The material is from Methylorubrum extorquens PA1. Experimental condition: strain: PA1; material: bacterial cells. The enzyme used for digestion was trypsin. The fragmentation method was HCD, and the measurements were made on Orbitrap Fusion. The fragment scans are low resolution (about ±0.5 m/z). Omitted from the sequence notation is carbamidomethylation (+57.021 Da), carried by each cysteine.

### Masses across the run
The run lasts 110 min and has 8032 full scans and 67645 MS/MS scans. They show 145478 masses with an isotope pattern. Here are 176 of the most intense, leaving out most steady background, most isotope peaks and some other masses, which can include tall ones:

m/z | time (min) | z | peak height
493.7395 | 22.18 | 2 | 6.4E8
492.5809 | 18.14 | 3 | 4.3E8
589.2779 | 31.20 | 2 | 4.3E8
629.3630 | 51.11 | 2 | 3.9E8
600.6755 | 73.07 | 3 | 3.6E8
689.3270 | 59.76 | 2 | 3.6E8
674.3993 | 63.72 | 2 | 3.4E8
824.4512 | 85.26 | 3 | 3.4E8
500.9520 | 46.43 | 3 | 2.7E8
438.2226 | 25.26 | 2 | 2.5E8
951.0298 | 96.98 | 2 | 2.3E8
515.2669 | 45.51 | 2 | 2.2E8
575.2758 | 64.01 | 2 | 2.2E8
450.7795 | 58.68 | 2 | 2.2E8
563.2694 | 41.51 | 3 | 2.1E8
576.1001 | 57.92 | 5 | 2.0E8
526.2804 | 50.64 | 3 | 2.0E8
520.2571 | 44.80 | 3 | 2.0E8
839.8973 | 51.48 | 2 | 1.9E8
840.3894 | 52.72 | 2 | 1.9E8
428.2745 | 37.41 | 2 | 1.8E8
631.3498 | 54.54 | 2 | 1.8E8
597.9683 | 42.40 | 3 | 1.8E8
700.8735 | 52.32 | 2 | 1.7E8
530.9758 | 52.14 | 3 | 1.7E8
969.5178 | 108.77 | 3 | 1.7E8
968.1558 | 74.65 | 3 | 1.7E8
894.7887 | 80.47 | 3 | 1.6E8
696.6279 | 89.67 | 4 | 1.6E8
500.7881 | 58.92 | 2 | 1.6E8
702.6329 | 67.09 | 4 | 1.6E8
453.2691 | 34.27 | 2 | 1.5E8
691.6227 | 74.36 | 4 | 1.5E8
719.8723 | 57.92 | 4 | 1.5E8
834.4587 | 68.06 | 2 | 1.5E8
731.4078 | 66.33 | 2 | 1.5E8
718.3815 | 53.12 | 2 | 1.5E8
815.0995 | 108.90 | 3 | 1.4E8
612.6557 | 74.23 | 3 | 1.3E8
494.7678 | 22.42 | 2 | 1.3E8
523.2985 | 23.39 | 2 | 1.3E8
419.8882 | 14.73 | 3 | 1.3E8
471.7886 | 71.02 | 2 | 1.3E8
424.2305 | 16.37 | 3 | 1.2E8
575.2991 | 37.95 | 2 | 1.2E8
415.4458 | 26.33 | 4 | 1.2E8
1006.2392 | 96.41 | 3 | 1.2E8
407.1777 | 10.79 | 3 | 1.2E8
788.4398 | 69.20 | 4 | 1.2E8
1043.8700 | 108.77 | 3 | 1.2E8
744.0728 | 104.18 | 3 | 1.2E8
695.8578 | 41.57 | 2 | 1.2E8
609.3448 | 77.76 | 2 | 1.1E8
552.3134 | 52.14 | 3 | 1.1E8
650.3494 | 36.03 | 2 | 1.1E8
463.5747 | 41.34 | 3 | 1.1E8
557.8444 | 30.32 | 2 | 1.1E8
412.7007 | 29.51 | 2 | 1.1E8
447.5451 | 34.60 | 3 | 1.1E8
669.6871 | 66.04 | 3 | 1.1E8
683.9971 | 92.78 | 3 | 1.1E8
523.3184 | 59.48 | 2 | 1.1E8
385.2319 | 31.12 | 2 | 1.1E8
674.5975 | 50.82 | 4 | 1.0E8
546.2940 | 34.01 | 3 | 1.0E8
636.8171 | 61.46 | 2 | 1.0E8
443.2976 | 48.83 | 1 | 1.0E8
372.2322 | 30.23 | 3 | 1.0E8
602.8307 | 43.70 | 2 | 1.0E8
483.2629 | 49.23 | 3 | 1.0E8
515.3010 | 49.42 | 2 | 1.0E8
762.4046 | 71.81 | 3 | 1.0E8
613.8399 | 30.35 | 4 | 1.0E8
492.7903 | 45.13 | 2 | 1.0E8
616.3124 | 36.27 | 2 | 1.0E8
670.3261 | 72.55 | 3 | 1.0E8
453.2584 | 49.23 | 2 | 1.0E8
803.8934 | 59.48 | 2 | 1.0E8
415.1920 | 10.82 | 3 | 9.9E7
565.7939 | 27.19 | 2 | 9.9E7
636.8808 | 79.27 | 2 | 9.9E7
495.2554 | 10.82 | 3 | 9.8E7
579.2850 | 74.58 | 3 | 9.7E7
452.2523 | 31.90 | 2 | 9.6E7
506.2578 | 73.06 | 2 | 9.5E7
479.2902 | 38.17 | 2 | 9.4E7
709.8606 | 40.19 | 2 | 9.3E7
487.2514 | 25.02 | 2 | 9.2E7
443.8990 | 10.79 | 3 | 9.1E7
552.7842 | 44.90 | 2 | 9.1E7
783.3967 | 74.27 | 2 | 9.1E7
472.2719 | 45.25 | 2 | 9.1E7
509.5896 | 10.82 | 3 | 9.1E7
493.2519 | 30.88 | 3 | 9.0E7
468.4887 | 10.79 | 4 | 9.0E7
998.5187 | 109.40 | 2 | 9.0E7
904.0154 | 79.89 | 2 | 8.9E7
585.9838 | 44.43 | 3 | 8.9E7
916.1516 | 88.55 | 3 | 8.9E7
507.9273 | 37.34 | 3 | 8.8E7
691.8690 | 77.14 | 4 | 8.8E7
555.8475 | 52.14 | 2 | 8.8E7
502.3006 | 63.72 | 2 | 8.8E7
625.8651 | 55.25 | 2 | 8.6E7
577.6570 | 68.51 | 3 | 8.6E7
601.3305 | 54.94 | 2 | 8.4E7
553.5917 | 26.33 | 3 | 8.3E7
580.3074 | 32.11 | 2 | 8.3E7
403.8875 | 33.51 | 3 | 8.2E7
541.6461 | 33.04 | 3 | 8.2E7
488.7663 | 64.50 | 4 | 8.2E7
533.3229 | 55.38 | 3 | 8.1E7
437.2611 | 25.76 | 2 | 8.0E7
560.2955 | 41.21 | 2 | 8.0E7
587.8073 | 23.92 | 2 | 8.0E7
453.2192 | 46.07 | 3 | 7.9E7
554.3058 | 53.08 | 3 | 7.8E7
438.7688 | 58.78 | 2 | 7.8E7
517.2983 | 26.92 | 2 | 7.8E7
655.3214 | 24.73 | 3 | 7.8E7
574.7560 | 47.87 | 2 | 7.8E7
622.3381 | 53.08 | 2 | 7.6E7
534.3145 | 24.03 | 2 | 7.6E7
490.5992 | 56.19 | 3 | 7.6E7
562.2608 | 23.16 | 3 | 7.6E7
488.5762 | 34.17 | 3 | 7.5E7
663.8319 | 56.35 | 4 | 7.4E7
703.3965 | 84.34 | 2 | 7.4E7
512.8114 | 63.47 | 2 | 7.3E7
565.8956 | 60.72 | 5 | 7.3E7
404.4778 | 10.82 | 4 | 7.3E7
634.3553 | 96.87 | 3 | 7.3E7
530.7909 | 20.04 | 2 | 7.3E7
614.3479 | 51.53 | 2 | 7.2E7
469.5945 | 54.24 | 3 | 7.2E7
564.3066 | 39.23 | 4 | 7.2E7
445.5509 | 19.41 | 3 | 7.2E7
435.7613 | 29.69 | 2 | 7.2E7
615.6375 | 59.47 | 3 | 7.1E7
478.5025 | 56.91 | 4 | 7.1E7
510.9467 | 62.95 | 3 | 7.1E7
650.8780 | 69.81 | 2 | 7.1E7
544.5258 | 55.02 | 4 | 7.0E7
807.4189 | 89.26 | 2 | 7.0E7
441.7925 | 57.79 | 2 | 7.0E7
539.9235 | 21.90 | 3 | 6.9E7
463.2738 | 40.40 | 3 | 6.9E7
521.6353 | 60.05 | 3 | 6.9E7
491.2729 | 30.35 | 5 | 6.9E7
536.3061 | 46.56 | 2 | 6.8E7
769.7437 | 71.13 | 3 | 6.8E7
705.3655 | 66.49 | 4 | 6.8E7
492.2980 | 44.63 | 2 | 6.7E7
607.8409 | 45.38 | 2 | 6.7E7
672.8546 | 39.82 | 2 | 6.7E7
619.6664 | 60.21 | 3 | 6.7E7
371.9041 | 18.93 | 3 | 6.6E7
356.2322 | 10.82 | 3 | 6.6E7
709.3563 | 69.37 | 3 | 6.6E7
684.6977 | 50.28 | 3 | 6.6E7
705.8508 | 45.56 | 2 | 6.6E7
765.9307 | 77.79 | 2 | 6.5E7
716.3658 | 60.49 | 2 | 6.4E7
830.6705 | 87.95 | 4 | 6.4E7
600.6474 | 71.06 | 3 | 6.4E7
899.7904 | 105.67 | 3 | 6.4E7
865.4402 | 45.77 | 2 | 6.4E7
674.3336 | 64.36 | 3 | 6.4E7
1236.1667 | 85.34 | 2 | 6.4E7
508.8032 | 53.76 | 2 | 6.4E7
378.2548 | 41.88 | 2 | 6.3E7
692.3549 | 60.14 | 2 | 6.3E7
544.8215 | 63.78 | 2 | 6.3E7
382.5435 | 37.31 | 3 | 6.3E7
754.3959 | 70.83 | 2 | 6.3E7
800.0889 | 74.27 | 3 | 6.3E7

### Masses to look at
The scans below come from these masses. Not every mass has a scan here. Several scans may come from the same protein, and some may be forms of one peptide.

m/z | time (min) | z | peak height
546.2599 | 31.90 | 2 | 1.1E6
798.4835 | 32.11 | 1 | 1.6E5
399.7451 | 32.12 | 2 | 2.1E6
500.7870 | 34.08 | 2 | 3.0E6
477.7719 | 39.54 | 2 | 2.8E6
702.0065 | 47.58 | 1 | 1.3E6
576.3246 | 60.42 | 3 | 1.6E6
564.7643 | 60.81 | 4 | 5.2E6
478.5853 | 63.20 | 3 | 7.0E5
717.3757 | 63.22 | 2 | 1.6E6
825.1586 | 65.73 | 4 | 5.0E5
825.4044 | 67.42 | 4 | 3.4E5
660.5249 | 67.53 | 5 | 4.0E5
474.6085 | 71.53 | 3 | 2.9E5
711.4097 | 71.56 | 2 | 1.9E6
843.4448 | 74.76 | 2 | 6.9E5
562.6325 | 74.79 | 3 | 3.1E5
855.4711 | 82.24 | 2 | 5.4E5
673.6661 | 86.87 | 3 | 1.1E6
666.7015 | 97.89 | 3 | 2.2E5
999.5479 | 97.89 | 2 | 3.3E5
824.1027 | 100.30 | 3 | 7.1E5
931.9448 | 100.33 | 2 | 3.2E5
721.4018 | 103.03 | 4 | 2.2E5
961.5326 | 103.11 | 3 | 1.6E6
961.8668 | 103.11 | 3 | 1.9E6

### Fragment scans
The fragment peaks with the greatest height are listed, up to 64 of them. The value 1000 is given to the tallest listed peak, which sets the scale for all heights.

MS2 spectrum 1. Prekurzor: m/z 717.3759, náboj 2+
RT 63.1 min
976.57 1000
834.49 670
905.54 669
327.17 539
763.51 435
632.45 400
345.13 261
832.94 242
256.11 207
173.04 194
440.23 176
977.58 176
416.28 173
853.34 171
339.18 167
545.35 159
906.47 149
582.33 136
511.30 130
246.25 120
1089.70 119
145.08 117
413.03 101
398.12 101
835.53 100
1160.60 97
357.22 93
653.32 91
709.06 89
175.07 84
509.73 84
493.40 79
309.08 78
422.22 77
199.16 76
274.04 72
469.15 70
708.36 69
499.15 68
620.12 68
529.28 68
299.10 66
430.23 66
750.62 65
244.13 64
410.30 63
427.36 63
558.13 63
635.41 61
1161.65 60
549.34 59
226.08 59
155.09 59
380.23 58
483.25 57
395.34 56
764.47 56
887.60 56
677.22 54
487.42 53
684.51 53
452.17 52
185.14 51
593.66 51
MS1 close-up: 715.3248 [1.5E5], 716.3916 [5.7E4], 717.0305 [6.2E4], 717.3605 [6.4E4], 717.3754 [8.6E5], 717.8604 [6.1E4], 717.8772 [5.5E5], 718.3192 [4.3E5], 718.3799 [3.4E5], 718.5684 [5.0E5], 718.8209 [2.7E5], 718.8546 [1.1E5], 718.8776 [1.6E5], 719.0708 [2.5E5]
Marked peaks: 175.07: y1; 416.28: y4; 545.35: y5; 632.45: y6; 763.51: y7; 834.49: y8; 905.54: y9; 976.57: y10; 1089.70: y11; 1160.60: y12; 173.04: b2; 345.13: b4; 529.28: b6; 887.60: y9-H2O; 155.09: b2-H2O; 256.11: b3-H2O; 327.17: b4-H2O; 440.23: b5-H2O; 511.30: b6-H2O; 582.33: b7-H2O; 145.08: a2; 246.25: y2 or a3; 764.47: y7 isotope; 835.53: y8 isotope; 906.47: y9 isotope; 977.58: y10 isotope; 1161.65: y12 isotope
Peptide call: TATAIAAAMSEGLAR, high
From: Gamma-glutamyl phosphate reductase (proA, A9W6Q2, Methylorubrum extorquens)

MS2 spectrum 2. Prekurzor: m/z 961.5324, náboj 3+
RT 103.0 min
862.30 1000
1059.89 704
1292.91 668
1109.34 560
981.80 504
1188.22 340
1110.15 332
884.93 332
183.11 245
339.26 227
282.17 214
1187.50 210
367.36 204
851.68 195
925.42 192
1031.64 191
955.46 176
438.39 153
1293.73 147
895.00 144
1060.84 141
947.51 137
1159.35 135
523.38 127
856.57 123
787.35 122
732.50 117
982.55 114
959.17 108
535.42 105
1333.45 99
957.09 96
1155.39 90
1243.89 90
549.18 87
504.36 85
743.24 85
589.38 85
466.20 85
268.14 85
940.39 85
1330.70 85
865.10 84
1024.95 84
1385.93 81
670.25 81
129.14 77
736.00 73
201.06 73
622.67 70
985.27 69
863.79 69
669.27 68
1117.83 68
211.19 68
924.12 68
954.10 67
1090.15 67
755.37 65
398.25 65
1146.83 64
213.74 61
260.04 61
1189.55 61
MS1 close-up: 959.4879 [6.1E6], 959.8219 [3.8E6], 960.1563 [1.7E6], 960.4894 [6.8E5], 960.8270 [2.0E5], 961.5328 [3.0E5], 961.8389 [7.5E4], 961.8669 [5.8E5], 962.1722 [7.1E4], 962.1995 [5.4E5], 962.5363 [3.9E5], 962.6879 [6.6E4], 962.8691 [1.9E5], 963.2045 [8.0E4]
Marked peaks: 260.04: y2; 732.50: y7; 743.24: y14²⁺; 787.35: y15²⁺; 851.68: y16²⁺; 925.42: y17²⁺; 981.80: y18²⁺; 1059.89: y20²⁺; 1109.34: y21²⁺; 1187.50: y23²⁺; 1243.89: y24²⁺; 862.30: y25³⁺; 895.00: y26³⁺; 201.06: b2; 129.14: y1-H2O; 183.11: b2-H2O; 282.17: b3-H2O
Peptide call: ISVPLGVVGVIFESRPNVTADAGALCLK, fairly high
From: Gamma-glutamyl phosphate reductase (proA, A9W6Q2, Methylorubrum extorquens)

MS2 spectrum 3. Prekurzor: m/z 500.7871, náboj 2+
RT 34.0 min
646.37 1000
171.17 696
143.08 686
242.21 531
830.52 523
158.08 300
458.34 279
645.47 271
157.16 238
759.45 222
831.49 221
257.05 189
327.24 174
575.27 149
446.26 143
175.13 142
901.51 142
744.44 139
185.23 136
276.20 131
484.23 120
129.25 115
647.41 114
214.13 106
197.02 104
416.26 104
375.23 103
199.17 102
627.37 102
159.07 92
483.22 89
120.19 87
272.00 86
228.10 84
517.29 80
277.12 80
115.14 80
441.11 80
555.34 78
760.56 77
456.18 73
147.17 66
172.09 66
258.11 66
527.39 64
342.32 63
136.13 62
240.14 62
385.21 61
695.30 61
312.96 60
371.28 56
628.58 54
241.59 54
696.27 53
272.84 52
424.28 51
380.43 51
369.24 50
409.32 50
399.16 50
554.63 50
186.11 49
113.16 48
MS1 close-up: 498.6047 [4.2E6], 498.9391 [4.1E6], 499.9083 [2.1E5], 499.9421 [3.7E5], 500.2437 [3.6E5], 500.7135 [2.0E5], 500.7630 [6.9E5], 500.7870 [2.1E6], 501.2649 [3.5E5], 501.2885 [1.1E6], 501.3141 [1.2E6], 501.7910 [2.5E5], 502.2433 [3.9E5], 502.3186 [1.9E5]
Marked peaks: 147.17: y1; 276.20: y2; 375.23: y3; 446.26: y4; 575.27: y5; 646.37: y6; 759.45: y7; 380.43: y7²⁺; 830.52: y8; 901.51: y9; 171.17: b2; 242.21: b3; 555.34: b6; 143.08: a2; 214.13: a3; 327.24: a4; 527.39: a6; 647.41: y6 isotope; 760.56: y7 isotope; 831.49: y8 isotope
Peptide call: VAAIAEAVEK, high
From: Gamma-glutamyl phosphate reductase (proA, A9W6Q2, Methylorubrum extorquens)

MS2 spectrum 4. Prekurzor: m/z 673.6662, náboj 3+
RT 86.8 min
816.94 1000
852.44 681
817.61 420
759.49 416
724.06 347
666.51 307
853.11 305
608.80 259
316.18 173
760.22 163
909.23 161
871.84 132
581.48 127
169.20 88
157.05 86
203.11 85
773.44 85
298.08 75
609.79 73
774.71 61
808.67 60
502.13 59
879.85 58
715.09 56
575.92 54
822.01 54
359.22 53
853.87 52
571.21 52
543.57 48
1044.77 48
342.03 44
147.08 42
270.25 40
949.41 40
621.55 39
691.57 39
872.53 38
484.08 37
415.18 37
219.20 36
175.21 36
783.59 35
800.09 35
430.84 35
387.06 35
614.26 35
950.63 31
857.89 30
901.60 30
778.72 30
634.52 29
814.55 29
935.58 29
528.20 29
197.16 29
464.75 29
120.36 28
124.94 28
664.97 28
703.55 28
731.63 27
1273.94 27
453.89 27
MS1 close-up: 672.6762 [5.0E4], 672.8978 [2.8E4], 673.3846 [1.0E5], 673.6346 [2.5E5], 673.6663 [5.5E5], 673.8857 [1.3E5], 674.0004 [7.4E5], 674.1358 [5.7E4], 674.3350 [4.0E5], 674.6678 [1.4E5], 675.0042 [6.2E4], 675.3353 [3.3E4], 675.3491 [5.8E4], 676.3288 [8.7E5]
Marked peaks: 608.80: y11²⁺; 666.51: y12²⁺; 724.06: y13²⁺; 759.49: y14²⁺; 816.94: y15²⁺; 852.44: y16²⁺; 909.23: y17²⁺; 203.11: b2; 316.18: b3; 387.06: b4; 502.13: b5; 157.05: y1-H2O; 298.08: b3-H2O; 760.22: y7 or b15²⁺
Peptide call: SDLADADDLETLMAGIGRR, high
From: Gamma-glutamyl phosphate reductase (proA, A9W6Q2, Methylorubrum extorquens)

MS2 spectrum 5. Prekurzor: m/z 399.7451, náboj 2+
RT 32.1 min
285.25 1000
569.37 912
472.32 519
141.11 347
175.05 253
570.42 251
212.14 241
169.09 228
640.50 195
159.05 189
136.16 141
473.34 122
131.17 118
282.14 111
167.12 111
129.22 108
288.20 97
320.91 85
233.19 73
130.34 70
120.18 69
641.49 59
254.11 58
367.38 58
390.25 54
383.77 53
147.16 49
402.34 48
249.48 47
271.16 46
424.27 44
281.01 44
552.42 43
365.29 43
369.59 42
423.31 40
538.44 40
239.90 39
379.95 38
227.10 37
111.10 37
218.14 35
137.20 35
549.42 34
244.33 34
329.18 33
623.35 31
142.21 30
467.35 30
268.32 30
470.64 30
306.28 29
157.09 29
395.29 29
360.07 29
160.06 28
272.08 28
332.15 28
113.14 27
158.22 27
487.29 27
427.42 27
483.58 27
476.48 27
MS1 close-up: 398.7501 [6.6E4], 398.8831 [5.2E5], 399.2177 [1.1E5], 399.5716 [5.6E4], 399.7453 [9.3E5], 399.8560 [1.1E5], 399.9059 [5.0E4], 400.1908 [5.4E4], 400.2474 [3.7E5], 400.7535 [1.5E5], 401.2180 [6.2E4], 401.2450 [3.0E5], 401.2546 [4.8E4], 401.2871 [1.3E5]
Marked peaks: 175.05: y1; 288.20: y2; 472.32: y4; 569.37: y5; 285.25: y5²⁺; 640.50: y6; 320.91: y6²⁺; 159.05: b2; 157.09: y1-H2O; 271.16: y2-NH3; 623.35: y6-NH3; 141.11: b2-H2O; 212.14: b3-H2O; 131.17: a2; 473.34: y4 isotope; 570.42: y5 isotope; 641.49: y6 isotope
Peptide call: ASAPAILR, high
From: Gamma-glutamyl phosphate reductase (proA, A9W6Q2, Methylorubrum extorquens)

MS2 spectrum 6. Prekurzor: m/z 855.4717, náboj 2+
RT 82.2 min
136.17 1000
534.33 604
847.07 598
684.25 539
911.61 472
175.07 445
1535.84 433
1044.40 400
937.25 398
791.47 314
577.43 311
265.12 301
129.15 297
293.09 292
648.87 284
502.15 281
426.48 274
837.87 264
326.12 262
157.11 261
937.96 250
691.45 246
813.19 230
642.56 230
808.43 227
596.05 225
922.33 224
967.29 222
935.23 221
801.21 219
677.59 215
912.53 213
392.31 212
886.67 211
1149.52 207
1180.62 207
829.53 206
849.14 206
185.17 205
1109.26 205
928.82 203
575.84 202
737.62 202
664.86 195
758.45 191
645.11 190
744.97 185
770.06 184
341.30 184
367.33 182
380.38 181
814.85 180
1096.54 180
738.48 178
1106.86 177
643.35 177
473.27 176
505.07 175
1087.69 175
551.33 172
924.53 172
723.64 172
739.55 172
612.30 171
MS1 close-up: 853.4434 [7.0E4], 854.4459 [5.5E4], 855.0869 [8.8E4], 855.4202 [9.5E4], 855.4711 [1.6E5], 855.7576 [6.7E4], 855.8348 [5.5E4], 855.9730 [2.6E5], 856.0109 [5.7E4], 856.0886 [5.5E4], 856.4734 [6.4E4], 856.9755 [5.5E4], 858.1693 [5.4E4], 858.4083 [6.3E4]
Marked peaks: 175.07: y1; 911.61: y8; 367.33: b4; 1180.62: b11; 1535.84: b14; 157.11: y1-H2O; 534.33: y9²⁺ or b10²⁺; 643.35: b6 or y5; 912.53: y8 isotope
Peptide call: [Gln->pyro-Glu]-QLAAFERPNGLLIER, high
From: Gamma-glutamyl phosphate reductase (proA, A9W6Q2, Methylorubrum extorquens)

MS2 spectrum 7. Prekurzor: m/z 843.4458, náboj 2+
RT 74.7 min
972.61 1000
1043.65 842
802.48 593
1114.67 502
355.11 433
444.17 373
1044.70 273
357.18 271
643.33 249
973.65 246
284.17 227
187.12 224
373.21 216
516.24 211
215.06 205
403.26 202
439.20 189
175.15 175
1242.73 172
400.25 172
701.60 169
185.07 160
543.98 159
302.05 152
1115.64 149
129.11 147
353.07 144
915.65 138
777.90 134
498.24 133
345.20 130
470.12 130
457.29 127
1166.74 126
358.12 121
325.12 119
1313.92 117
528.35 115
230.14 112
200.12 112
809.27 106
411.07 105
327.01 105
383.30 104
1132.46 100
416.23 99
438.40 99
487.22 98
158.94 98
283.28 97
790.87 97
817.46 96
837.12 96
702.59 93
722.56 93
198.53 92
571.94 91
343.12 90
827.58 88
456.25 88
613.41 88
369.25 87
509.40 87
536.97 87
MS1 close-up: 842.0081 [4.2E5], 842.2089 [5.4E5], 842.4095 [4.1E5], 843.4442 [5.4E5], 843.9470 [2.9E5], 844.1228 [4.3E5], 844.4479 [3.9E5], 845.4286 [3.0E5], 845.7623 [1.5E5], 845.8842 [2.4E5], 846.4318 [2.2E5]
Marked peaks: 175.15: y1; 403.26: y3; 516.24: y4; 802.48: y7; 915.65: y8; 972.61: y9; 1043.65: y10; 1114.67: y11; 1242.73: y12; 215.06: b2; 302.05: b3; 373.21: b4; 444.17: b5; 643.33: b7; 284.17: b3-H2O; 355.11: b4-H2O; 187.12: a2; 345.20: a4; 416.23: a5; 973.65: y9 isotope; 1044.70: y10 isotope; 1115.64: y11 isotope
Peptide call: DVSAAQAAGLTNAIIDR, high
From: Gamma-glutamyl phosphate reductase (proA, A9W6Q2, Methylorubrum extorquens)

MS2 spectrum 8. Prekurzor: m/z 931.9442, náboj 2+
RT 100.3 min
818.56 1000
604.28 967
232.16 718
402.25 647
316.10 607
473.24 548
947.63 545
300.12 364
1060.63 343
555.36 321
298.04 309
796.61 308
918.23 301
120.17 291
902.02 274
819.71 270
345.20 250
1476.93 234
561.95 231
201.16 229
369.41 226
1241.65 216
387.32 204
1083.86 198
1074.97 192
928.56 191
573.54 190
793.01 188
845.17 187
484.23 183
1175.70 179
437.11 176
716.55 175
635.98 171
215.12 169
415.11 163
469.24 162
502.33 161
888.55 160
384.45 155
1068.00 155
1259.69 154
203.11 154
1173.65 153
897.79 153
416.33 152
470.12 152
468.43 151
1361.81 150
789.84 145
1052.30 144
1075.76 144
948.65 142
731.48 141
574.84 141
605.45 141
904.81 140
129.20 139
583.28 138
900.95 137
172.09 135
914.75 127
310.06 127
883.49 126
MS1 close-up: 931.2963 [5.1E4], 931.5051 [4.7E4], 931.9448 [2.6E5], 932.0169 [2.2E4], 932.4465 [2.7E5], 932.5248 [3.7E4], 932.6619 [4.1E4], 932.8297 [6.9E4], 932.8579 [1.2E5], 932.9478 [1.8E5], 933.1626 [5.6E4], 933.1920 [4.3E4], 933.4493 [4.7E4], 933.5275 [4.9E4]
Compared with scan 4, this peptide measures about 156.10 Da lighter. The peaks in common include scan 4's b2, b3, b4 and b5.
Marked peaks: 232.16: y2; 345.20: y3; 402.25: y4; 473.24: y5; 604.28: y6; 818.56: y8; 947.63: y9; 1060.63: y10; 1175.70: y11; 1361.81: y13; 1476.93: y14; 203.11: b2; 316.10: b3; 387.32: b4; 502.33: b5; 1259.69: b12; 215.12: y2-NH3; 298.04: b3-H2O; 484.23: b5-H2O; 555.36: b6-H2O; 1241.65: b12-H2O; 605.45: y6 isotope; 819.71: y8 isotope; 948.65: y9 isotope
Peptide call: SDLADADDLETLMAGIGR, high
From: Gamma-glutamyl phosphate reductase (proA, A9W6Q2, Methylorubrum extorquens)

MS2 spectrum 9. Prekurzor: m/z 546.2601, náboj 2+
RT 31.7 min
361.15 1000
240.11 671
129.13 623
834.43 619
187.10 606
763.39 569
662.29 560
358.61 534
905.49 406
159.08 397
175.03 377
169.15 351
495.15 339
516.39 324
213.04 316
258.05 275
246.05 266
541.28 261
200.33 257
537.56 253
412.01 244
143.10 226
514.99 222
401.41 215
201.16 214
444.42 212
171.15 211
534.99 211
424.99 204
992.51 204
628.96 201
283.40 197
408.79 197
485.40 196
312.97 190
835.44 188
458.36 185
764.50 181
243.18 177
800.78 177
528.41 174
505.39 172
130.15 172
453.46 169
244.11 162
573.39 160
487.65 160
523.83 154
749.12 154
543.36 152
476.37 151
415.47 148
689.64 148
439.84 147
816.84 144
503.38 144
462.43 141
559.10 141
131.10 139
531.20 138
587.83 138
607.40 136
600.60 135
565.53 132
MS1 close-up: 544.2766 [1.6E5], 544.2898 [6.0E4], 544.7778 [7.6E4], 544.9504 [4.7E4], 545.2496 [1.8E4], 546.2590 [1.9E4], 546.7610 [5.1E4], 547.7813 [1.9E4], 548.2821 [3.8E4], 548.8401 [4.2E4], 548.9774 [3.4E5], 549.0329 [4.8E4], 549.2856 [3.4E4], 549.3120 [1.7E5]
Marked peaks: 175.03: y1; 361.15: y2; 476.37: y3; 662.29: y5; 763.39: y6; 834.43: y7; 905.49: y8; 453.46: y8²⁺; 992.51: y9; 187.10: b2; 258.05: b3; 169.15: b2-H2O; 240.11: b3-H2O; 537.56: precursor-H2O²⁺; 764.50: y6 isotope; 835.44: y7 isotope
Peptide call: VSAATDADWR, high
From: Gamma-glutamyl phosphate reductase (proA, A9W6Q2, Methylorubrum extorquens)

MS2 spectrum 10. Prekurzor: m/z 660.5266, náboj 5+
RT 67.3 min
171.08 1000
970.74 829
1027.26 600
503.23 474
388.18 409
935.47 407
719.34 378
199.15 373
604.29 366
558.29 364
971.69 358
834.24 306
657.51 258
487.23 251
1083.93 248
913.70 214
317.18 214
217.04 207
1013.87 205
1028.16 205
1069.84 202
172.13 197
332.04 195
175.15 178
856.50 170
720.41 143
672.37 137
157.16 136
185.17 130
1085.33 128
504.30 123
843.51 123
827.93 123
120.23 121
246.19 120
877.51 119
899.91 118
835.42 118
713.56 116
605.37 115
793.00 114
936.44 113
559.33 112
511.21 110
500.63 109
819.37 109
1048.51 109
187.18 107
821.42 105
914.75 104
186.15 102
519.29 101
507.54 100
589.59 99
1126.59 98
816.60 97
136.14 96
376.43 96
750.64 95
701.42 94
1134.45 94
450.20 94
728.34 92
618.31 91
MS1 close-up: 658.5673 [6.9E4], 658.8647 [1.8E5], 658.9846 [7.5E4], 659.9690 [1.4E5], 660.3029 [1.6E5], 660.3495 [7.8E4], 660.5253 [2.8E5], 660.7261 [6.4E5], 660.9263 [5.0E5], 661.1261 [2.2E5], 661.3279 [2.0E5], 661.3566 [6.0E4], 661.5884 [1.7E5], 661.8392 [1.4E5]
Marked peaks: 175.15: y1; 246.19: y2; 317.18: y3; 388.18: y4; 503.23: y5; 604.29: y6; 719.34: y7; 834.24: y8; 935.47: y9; 1048.51: y10; 1027.26: y20²⁺; 199.15: b2; 1069.84: b22²⁺; 171.08: a2; 157.16: y1-H2O or b4²⁺; 504.30: y5 isotope; 605.37: y6 isotope; 720.41: y7 isotope; 835.42: y8 isotope; 936.44: y9 isotope
Peptide call: VVGGLDAAIAHIEAN[Deamidated]GSHHTDAIITDDTDAAAR, medium
From: Gamma-glutamyl phosphate reductase (proA, A9W6Q2, Methylorubrum extorquens), if the peptide is right

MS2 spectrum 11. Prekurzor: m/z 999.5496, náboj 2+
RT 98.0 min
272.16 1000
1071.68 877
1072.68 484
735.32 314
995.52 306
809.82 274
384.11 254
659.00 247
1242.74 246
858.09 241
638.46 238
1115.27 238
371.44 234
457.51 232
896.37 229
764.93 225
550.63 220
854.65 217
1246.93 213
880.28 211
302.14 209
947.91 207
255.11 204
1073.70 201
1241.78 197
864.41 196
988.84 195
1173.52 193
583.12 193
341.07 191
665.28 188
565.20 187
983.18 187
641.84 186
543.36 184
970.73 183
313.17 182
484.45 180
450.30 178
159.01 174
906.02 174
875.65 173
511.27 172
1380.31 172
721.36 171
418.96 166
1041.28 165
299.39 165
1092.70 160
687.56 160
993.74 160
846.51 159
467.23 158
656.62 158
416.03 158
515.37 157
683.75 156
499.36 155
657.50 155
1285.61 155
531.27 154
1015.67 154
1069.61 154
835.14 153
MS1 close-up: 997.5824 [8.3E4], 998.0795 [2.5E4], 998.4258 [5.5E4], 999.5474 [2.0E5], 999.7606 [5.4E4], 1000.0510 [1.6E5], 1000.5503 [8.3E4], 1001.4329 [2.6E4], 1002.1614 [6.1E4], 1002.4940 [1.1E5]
Marked peaks: 272.16: y2; 371.44: y3; 484.45: y4; 1071.68: y10; 1241.78: y12; 299.39: b4; 543.36: b6; 656.62: b7; 638.46: b7-H2O; 515.37: a6; 1072.68: y10 isotope
Peptide call: AAVGLMLTGLGGCVDVIVPR, high
From: Gamma-glutamyl phosphate reductase (proA, A9W6Q2, Methylorubrum extorquens)

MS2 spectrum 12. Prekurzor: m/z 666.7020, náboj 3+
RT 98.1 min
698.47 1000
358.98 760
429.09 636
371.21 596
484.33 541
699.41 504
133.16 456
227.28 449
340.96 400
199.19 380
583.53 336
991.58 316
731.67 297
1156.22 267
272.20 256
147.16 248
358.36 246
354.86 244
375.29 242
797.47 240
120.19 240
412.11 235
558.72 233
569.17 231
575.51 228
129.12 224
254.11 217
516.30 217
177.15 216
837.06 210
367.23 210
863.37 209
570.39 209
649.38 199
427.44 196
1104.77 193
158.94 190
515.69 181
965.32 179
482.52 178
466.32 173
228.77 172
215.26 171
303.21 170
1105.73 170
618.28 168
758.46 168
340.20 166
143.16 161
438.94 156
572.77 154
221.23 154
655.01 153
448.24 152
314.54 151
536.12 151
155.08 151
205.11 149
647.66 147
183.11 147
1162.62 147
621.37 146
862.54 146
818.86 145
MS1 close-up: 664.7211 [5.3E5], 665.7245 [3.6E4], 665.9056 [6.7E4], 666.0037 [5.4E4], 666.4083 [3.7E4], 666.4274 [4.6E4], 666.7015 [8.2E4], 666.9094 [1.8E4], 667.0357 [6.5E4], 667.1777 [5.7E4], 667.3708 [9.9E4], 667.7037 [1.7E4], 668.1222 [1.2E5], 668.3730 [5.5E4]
The same neutral mass as scan 11, in a different charge state and at about the same time. Recurring here: that scan's y2, y3 and y4.
Marked peaks: 272.20: y2; 371.21: y3; 484.33: y4; 583.53: y5; 698.47: y6; 797.47: y7; 621.37: y12²⁺; 143.16: b2; 466.32: y4-H2O; 699.41: y6 isotope
Peptide call: AAVGLMLTGLGGCVDVIVPR, high
From: Gamma-glutamyl phosphate reductase (proA, A9W6Q2, Methylorubrum extorquens)

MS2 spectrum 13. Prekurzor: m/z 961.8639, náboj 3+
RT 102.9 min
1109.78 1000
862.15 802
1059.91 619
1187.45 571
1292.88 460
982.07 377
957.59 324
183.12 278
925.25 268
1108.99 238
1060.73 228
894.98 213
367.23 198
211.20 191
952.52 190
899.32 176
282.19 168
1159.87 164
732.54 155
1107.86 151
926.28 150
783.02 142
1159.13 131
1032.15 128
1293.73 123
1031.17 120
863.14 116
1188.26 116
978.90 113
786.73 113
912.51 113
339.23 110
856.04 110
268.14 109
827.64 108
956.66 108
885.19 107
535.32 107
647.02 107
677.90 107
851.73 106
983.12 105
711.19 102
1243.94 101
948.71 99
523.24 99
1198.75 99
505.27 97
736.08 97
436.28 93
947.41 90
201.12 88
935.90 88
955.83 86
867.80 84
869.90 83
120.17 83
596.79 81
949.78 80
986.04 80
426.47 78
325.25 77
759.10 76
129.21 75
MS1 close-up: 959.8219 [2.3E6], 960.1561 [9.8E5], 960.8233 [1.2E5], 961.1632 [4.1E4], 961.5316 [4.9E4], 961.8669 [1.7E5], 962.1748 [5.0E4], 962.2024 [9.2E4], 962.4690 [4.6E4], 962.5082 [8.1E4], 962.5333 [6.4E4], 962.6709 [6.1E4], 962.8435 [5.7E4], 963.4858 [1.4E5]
Compared with scan 2, this peptide measures about 0.99 Da heavier. The peaks in common include that scan's b2, y7, y18²⁺, y20²⁺, y21²⁺, y23²⁺ and y25³⁺.
Marked peaks: 732.54: y7; 982.07: y18²⁺; 1059.91: y20²⁺; 1109.78: y21²⁺; 1159.13: y22²⁺; 1187.45: y23²⁺; 1292.88: y25²⁺; 862.15: y25³⁺; 201.12: b2; 129.21: y1-H2O; 183.12: b2-H2O; 282.19: b3-H2O; 120.17: imm. F
Peptide call: ISVPLGVVGVIFESRPN[Deamidated]VTADAGALCLK, medium
From: Gamma-glutamyl phosphate reductase (proA, A9W6Q2, Methylorubrum extorquens), if the peptide is right

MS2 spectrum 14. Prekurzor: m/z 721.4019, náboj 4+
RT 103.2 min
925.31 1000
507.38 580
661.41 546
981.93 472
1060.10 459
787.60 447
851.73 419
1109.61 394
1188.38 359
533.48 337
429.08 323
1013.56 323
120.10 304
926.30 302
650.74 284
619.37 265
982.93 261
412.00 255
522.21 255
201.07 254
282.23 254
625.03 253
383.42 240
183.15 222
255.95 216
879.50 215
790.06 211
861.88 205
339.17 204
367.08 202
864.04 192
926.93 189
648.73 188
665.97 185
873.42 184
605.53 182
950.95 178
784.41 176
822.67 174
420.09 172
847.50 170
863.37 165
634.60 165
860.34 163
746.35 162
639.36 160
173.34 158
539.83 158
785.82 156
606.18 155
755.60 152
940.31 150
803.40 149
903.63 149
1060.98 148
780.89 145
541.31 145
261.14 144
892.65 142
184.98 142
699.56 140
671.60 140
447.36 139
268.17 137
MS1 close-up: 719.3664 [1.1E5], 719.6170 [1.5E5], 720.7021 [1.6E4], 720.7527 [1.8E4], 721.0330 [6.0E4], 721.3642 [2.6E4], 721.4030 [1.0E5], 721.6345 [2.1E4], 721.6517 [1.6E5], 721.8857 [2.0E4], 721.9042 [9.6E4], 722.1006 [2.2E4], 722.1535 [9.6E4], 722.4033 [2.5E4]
The same neutral mass as scan 2, in a different charge state and at about the same time. Recurring here: scan 2's b2, y16²⁺, y17²⁺ and y18²⁺.
Marked peaks: 420.09: y3; 533.48: y4; 661.41: y6; 847.50: y8; 851.73: y16²⁺; 925.31: y17²⁺; 981.93: y18²⁺; 201.07: b2; 822.67: b9; 699.56: b14²⁺; 183.15: b2-H2O; 282.23: b3-H2O; 903.63: b10-H2O; 120.10: imm. F
Peptide call: ISVPLGVVGVIFESRPNVTADAGALCLK, fairly high
From: Gamma-glutamyl phosphate reductase (proA, A9W6Q2, Methylorubrum extorquens)

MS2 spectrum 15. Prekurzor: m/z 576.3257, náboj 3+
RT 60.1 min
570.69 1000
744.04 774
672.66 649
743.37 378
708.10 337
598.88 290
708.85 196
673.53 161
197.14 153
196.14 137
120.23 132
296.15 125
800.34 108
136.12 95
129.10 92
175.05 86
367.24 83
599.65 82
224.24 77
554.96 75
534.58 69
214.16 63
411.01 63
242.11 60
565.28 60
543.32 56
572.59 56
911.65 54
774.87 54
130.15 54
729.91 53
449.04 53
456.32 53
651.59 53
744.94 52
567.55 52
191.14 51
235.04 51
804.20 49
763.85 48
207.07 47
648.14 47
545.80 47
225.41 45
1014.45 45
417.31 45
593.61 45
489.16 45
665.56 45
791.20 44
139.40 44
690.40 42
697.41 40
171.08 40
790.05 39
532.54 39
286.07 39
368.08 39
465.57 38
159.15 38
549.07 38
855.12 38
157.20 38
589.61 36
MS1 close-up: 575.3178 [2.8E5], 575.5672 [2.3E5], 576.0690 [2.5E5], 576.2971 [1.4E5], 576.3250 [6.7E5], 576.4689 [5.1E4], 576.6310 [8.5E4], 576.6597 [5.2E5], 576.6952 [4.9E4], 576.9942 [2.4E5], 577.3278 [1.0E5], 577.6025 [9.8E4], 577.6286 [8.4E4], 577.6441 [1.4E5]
Marked peaks: 175.05: y1; 417.31: y3; 911.65: y8; 456.32: y8²⁺; 598.88: y10²⁺; 672.66: y11²⁺; 708.10: y12²⁺; 743.37: y13²⁺; 800.34: y14²⁺; 242.11: b2; 296.15: b3-NH3; 367.24: b4-NH3; 214.16: a2; 570.69: precursor-H2O³⁺; 120.23: imm. F
Peptide call: QLAAFERPNGLLIER, high
From: Gamma-glutamyl phosphate reductase (proA, A9W6Q2, Methylorubrum extorquens)

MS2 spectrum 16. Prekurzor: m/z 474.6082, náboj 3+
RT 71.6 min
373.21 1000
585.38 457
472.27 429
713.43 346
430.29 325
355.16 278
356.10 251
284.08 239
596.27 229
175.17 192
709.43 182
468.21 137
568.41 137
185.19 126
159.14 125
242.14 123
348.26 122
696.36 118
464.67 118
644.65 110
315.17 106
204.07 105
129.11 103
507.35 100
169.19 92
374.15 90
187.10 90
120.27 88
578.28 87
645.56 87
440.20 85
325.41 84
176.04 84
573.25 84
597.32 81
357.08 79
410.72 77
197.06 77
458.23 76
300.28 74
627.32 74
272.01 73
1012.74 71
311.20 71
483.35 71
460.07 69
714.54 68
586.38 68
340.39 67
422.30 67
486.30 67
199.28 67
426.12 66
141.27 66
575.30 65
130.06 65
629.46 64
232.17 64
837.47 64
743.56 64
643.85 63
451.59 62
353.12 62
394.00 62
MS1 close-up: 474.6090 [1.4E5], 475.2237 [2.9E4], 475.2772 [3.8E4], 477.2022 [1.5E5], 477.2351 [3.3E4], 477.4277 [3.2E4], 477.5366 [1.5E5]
Marked peaks: 175.17: y1; 373.21: y3; 187.10: y3²⁺; 472.27: y4; 585.38: y5; 713.43: y6; 129.11: b2; 242.14: b3; 596.27: b7; 709.43: b8; 837.47: b9; 696.36: y6-NH3; 578.28: b7-H2O; 311.20: a4; 355.16: b8²⁺ or y3-H2O; 374.15: y3 isotope; 586.38: y5 isotope; 597.32: b7 isotope; 714.54: y6 isotope
Peptide call: AGLPADAIQLVPTR, high
From: Gamma-glutamyl phosphate reductase (proA, A9W6Q2, Methylorubrum extorquens)

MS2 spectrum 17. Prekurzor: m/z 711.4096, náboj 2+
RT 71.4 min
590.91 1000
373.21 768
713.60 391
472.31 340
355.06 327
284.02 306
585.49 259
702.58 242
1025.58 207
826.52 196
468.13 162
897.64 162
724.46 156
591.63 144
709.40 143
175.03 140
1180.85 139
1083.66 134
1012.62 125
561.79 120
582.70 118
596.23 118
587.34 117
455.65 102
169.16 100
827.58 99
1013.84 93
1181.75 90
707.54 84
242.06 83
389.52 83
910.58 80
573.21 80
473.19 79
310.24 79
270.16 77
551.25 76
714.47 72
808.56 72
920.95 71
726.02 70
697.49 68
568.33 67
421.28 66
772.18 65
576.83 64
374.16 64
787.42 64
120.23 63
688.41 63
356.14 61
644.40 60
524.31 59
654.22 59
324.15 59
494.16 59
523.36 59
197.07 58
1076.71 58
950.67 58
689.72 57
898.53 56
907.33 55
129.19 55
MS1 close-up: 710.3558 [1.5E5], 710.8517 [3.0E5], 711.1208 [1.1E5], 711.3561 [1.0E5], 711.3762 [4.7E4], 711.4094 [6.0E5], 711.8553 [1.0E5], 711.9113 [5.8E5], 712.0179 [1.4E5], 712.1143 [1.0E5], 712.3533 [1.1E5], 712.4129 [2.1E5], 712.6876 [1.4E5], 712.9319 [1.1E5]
Same neutral mass as scan 16, at another charge and at about the same time. The peaks in common include that scan's b3, b7, b8, y1, y3, y4, y5 and y6.
Marked peaks: 175.03: y1; 373.21: y3; 472.31: y4; 585.49: y5; 713.60: y6; 826.52: y7; 897.64: y8; 1012.62: y9; 1083.66: y10; 1180.85: y11; 590.91: y11²⁺; 129.19: b2; 242.06: b3; 596.23: b7; 709.40: b8; 950.67: b10; 808.56: y7-H2O; 702.58: precursor-H2O²⁺; 374.16: y3 isotope; 473.19: y4 isotope; 714.47: y6 isotope; 827.58: y7 isotope; 898.53: y8 isotope; 1181.75: y11 isotope
Peptide call: AGLPADAIQLVPTR, high
From: Gamma-glutamyl phosphate reductase (proA, A9W6Q2, Methylorubrum extorquens)

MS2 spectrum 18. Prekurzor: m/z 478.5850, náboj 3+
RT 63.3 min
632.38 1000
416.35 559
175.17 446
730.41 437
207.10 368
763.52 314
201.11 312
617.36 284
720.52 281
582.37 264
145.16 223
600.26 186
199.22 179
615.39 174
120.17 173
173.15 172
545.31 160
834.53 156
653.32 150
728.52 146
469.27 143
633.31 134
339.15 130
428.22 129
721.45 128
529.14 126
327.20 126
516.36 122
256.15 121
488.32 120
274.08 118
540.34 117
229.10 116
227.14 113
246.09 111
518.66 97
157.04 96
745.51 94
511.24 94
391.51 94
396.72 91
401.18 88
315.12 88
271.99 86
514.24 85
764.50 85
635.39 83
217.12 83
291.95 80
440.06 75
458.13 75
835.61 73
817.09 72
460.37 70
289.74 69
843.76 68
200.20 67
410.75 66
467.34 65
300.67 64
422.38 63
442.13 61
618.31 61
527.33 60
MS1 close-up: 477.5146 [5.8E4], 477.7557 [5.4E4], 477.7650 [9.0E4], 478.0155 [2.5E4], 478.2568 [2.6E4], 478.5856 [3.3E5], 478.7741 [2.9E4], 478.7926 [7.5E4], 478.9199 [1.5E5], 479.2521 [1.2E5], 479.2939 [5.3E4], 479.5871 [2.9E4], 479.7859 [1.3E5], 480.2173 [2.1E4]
The same neutral mass as scan 1, in a different charge state and at about the same time. Recurring here: that scan's b2, y1, y4, y5, y6, y7 and y8.
Marked peaks: 175.17: y1; 416.35: y4; 545.31: y5; 632.38: y6; 763.52: y7; 834.53: y8; 173.15: b2; 300.67: b7²⁺; 527.33: y5-H2O; 615.39: y6-NH3; 256.15: b3-H2O; 582.37: b7-H2O; 145.16: a2; 246.09: y2 or a3; 327.20: b4-H2O or b8-H2O²⁺; 633.31: y6 isotope; 764.50: y7 isotope; 835.61: y8 isotope
Peptide call: TATAIAAAMSEGLAR, high
From: Gamma-glutamyl phosphate reductase (proA, A9W6Q2, Methylorubrum extorquens)

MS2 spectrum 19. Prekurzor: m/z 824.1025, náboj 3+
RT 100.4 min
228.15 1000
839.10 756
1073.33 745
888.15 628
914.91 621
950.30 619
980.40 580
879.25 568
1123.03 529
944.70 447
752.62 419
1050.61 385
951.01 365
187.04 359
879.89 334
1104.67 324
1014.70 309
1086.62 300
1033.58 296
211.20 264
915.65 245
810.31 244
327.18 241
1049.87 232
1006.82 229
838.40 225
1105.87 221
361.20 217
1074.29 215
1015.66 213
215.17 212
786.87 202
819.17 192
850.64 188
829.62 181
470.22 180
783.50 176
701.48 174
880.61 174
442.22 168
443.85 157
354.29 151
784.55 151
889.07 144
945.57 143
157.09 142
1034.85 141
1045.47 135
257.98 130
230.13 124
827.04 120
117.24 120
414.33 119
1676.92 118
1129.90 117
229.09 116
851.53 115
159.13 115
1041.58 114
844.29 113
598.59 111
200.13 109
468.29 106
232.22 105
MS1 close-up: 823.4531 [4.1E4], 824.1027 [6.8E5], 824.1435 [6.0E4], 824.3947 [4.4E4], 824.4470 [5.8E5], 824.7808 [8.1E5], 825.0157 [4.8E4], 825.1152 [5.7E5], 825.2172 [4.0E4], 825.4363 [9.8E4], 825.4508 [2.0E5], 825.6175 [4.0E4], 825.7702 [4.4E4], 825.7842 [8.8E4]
Marked peaks: 232.22: y2; 361.20: y3; 850.64: y15²⁺; 879.25: y16²⁺; 914.91: y17²⁺; 950.30: y18²⁺; 1049.87: y20²⁺; 215.17: b2; 157.09: y1-H2O; 187.04: a2
Peptide call: DVSAAQAAGLTNAIIDRLTLDEGR, fairly high
From: Gamma-glutamyl phosphate reductase (proA, A9W6Q2, Methylorubrum extorquens)

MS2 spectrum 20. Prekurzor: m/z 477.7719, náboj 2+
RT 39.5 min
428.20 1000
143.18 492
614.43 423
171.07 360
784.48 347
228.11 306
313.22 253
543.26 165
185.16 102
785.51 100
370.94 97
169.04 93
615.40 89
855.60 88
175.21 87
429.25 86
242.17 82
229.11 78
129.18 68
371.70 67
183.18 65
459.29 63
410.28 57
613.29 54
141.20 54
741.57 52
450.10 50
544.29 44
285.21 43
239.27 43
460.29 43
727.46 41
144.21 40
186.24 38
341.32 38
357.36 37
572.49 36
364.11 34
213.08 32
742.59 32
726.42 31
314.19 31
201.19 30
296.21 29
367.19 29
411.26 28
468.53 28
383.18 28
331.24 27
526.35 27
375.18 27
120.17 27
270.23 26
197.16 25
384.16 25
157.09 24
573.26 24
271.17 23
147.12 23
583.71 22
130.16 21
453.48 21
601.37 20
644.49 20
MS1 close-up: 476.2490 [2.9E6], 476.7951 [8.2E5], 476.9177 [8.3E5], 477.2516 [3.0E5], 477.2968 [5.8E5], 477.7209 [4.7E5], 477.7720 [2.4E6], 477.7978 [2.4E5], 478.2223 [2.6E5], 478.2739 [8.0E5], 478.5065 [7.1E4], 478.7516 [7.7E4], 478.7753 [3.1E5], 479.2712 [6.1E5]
Marked peaks: 175.21: y1; 331.24: y3; 428.20: y4; 543.26: y5; 614.43: y6; 727.46: y7; 784.48: y8; 855.60: y9; 171.07: b2; 228.11: b3; 341.32: b4; 157.09: y1-H2O; 410.28: y4-H2O; 526.35: y5-NH3; 143.18: a2; 313.22: a4 or y3-H2O; 429.25: y4 isotope; 544.29: y5 isotope; 615.40: y6 isotope; 785.51: y8 isotope
Peptide call: VAGLADPVGR, high
From: Gamma-glutamyl phosphate reductase (proA, A9W6Q2, Methylorubrum extorquens)

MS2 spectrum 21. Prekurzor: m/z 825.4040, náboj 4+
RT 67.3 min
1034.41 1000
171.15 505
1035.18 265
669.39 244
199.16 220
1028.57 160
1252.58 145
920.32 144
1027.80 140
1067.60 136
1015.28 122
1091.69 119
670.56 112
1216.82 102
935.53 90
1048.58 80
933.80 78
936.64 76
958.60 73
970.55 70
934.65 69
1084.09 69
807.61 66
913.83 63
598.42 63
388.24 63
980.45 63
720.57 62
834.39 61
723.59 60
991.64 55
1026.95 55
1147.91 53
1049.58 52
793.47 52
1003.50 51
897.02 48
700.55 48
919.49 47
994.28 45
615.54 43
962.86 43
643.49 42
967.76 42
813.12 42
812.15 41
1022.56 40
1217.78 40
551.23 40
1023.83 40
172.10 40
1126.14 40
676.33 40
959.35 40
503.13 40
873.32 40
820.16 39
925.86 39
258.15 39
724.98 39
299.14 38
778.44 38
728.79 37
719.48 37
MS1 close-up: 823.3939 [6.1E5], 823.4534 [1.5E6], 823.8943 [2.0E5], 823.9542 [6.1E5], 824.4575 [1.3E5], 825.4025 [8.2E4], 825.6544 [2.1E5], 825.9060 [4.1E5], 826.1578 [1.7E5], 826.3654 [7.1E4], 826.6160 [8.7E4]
Marked peaks: 388.24: y4; 719.48: y7; 834.39: y8; 935.53: y9; 1048.58: y10; 991.64: y19²⁺; 1026.95: y20²⁺; 1091.69: y21²⁺; 1216.82: y23²⁺; 920.32: y27³⁺; 1015.28: y30³⁺; 1067.60: y32³⁺; 199.16: b2; 1126.14: b23²⁺; 778.44: b9-H2O; 171.15: a2; 1028.57: y31-H2O³⁺ or y31-NH3³⁺; 1034.41: b21²⁺ or y31³⁺; 1049.58: y10 isotope
Peptide call: VVGGLDAAIAHIEAN[Deamidated]GSHHTDAIITDDTDAAAR, fairly high
From: Gamma-glutamyl phosphate reductase (proA, A9W6Q2, Methylorubrum extorquens)

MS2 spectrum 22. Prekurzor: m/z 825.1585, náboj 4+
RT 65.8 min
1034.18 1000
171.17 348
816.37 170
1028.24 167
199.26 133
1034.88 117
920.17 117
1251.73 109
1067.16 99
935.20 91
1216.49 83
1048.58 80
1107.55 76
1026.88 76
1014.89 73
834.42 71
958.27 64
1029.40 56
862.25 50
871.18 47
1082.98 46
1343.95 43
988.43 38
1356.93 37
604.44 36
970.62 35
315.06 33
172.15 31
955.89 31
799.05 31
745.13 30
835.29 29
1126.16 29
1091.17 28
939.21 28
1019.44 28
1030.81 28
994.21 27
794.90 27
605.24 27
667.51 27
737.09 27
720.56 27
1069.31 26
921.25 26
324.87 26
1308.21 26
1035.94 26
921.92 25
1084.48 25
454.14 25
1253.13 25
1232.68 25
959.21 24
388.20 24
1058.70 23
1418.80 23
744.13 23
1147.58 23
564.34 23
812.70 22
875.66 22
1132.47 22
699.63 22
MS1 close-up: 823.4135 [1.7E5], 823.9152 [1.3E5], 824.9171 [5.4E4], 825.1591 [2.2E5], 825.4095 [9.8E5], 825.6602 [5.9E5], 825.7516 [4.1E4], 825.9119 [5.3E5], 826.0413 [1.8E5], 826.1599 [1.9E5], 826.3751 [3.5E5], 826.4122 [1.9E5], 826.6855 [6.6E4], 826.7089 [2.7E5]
Compared with scan 21, the neutral mass is about 0.98 Da lighter. Shared peaks include that scan's b2, y8, y10, y23²⁺, y27³⁺ and y32³⁺.
Marked peaks: 604.44: y6; 834.42: y8; 1048.58: y10; 1091.17: y21²⁺; 1147.58: y22²⁺; 1216.49: y23²⁺; 1251.73: y24²⁺; 1308.21: y25²⁺; 1343.95: y26²⁺; 920.17: y27³⁺; 1067.16: y32³⁺; 199.26: b2; 1069.31: b22²⁺; 816.37: y8-H2O; 171.17: a2; 1028.24: y31-H2O³⁺ or y31-NH3³⁺; 835.29: y8 isotope
Peptide call: VVGGLDAAIAHIEANGSHHTDAIITDDTDAAAR, high
From: Gamma-glutamyl phosphate reductase (proA, A9W6Q2, Methylorubrum extorquens)

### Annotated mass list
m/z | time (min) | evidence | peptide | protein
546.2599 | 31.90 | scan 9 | VSAATDADWR | proA
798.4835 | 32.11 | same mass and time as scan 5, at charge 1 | ASAPAILR | proA
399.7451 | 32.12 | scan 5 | ASAPAILR | proA
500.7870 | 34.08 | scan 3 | VAAIAEAVEK | proA
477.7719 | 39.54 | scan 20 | VAGLADPVGR | proA
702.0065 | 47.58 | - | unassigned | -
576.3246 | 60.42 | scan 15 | QLAAFERPNGLLIER | proA
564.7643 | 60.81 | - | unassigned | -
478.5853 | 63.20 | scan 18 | TATAIAAAMSEGLAR | proA
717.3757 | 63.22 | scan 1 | TATAIAAAMSEGLAR | proA
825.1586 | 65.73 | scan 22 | VVGGLDAAIAHIEANGSHHTDAIITDDTDAAAR | proA
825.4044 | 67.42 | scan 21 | VVGGLDAAIAHIEAN[Deamidated]GSHHTDAIITDDTDAAAR | proA
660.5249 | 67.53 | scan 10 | VVGGLDAAIAHIEAN[Deamidated]GSHHTDAIITDDTDAAAR (uncertain) | proA, if the peptide is right
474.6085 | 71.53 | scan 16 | AGLPADAIQLVPTR | proA
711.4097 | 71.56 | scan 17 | AGLPADAIQLVPTR | proA
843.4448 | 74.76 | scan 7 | DVSAAQAAGLTNAIIDR | proA
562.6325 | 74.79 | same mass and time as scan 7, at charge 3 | DVSAAQAAGLTNAIIDR | proA
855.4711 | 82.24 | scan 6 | [Gln->pyro-Glu]-QLAAFERPNGLLIER | proA
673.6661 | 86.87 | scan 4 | SDLADADDLETLMAGIGRR | proA
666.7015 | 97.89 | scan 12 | AAVGLMLTGLGGCVDVIVPR | proA
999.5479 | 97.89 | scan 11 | AAVGLMLTGLGGCVDVIVPR | proA
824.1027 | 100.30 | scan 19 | DVSAAQAAGLTNAIIDRLTLDEGR | proA
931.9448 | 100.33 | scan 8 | SDLADADDLETLMAGIGR | proA
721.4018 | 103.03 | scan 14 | ISVPLGVVGVIFESRPNVTADAGALCLK | proA
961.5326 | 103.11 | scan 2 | ISVPLGVVGVIFESRPNVTADAGALCLK | proA
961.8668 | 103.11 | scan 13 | ISVPLGVVGVIFESRPN[Deamidated]VTADAGALCLK (uncertain) | proA, if the peptide is right

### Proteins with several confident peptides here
- Scans 1, 2, 3, 4, 5, 6, 7, 8, 9, 11, 12, 14, 15, 16, 17, 18, 19, 20, 21 and 22: 14 peptides of Gamma-glutamyl phosphate reductase (proA, A9W6Q2, Methylorubrum extorquens). These scans cover residues 8-26, 55-62, 67-153, 169-197, 200-219, 316-325 and 337-369 of its 432 residues. Scans 10 and 13 may belong here too.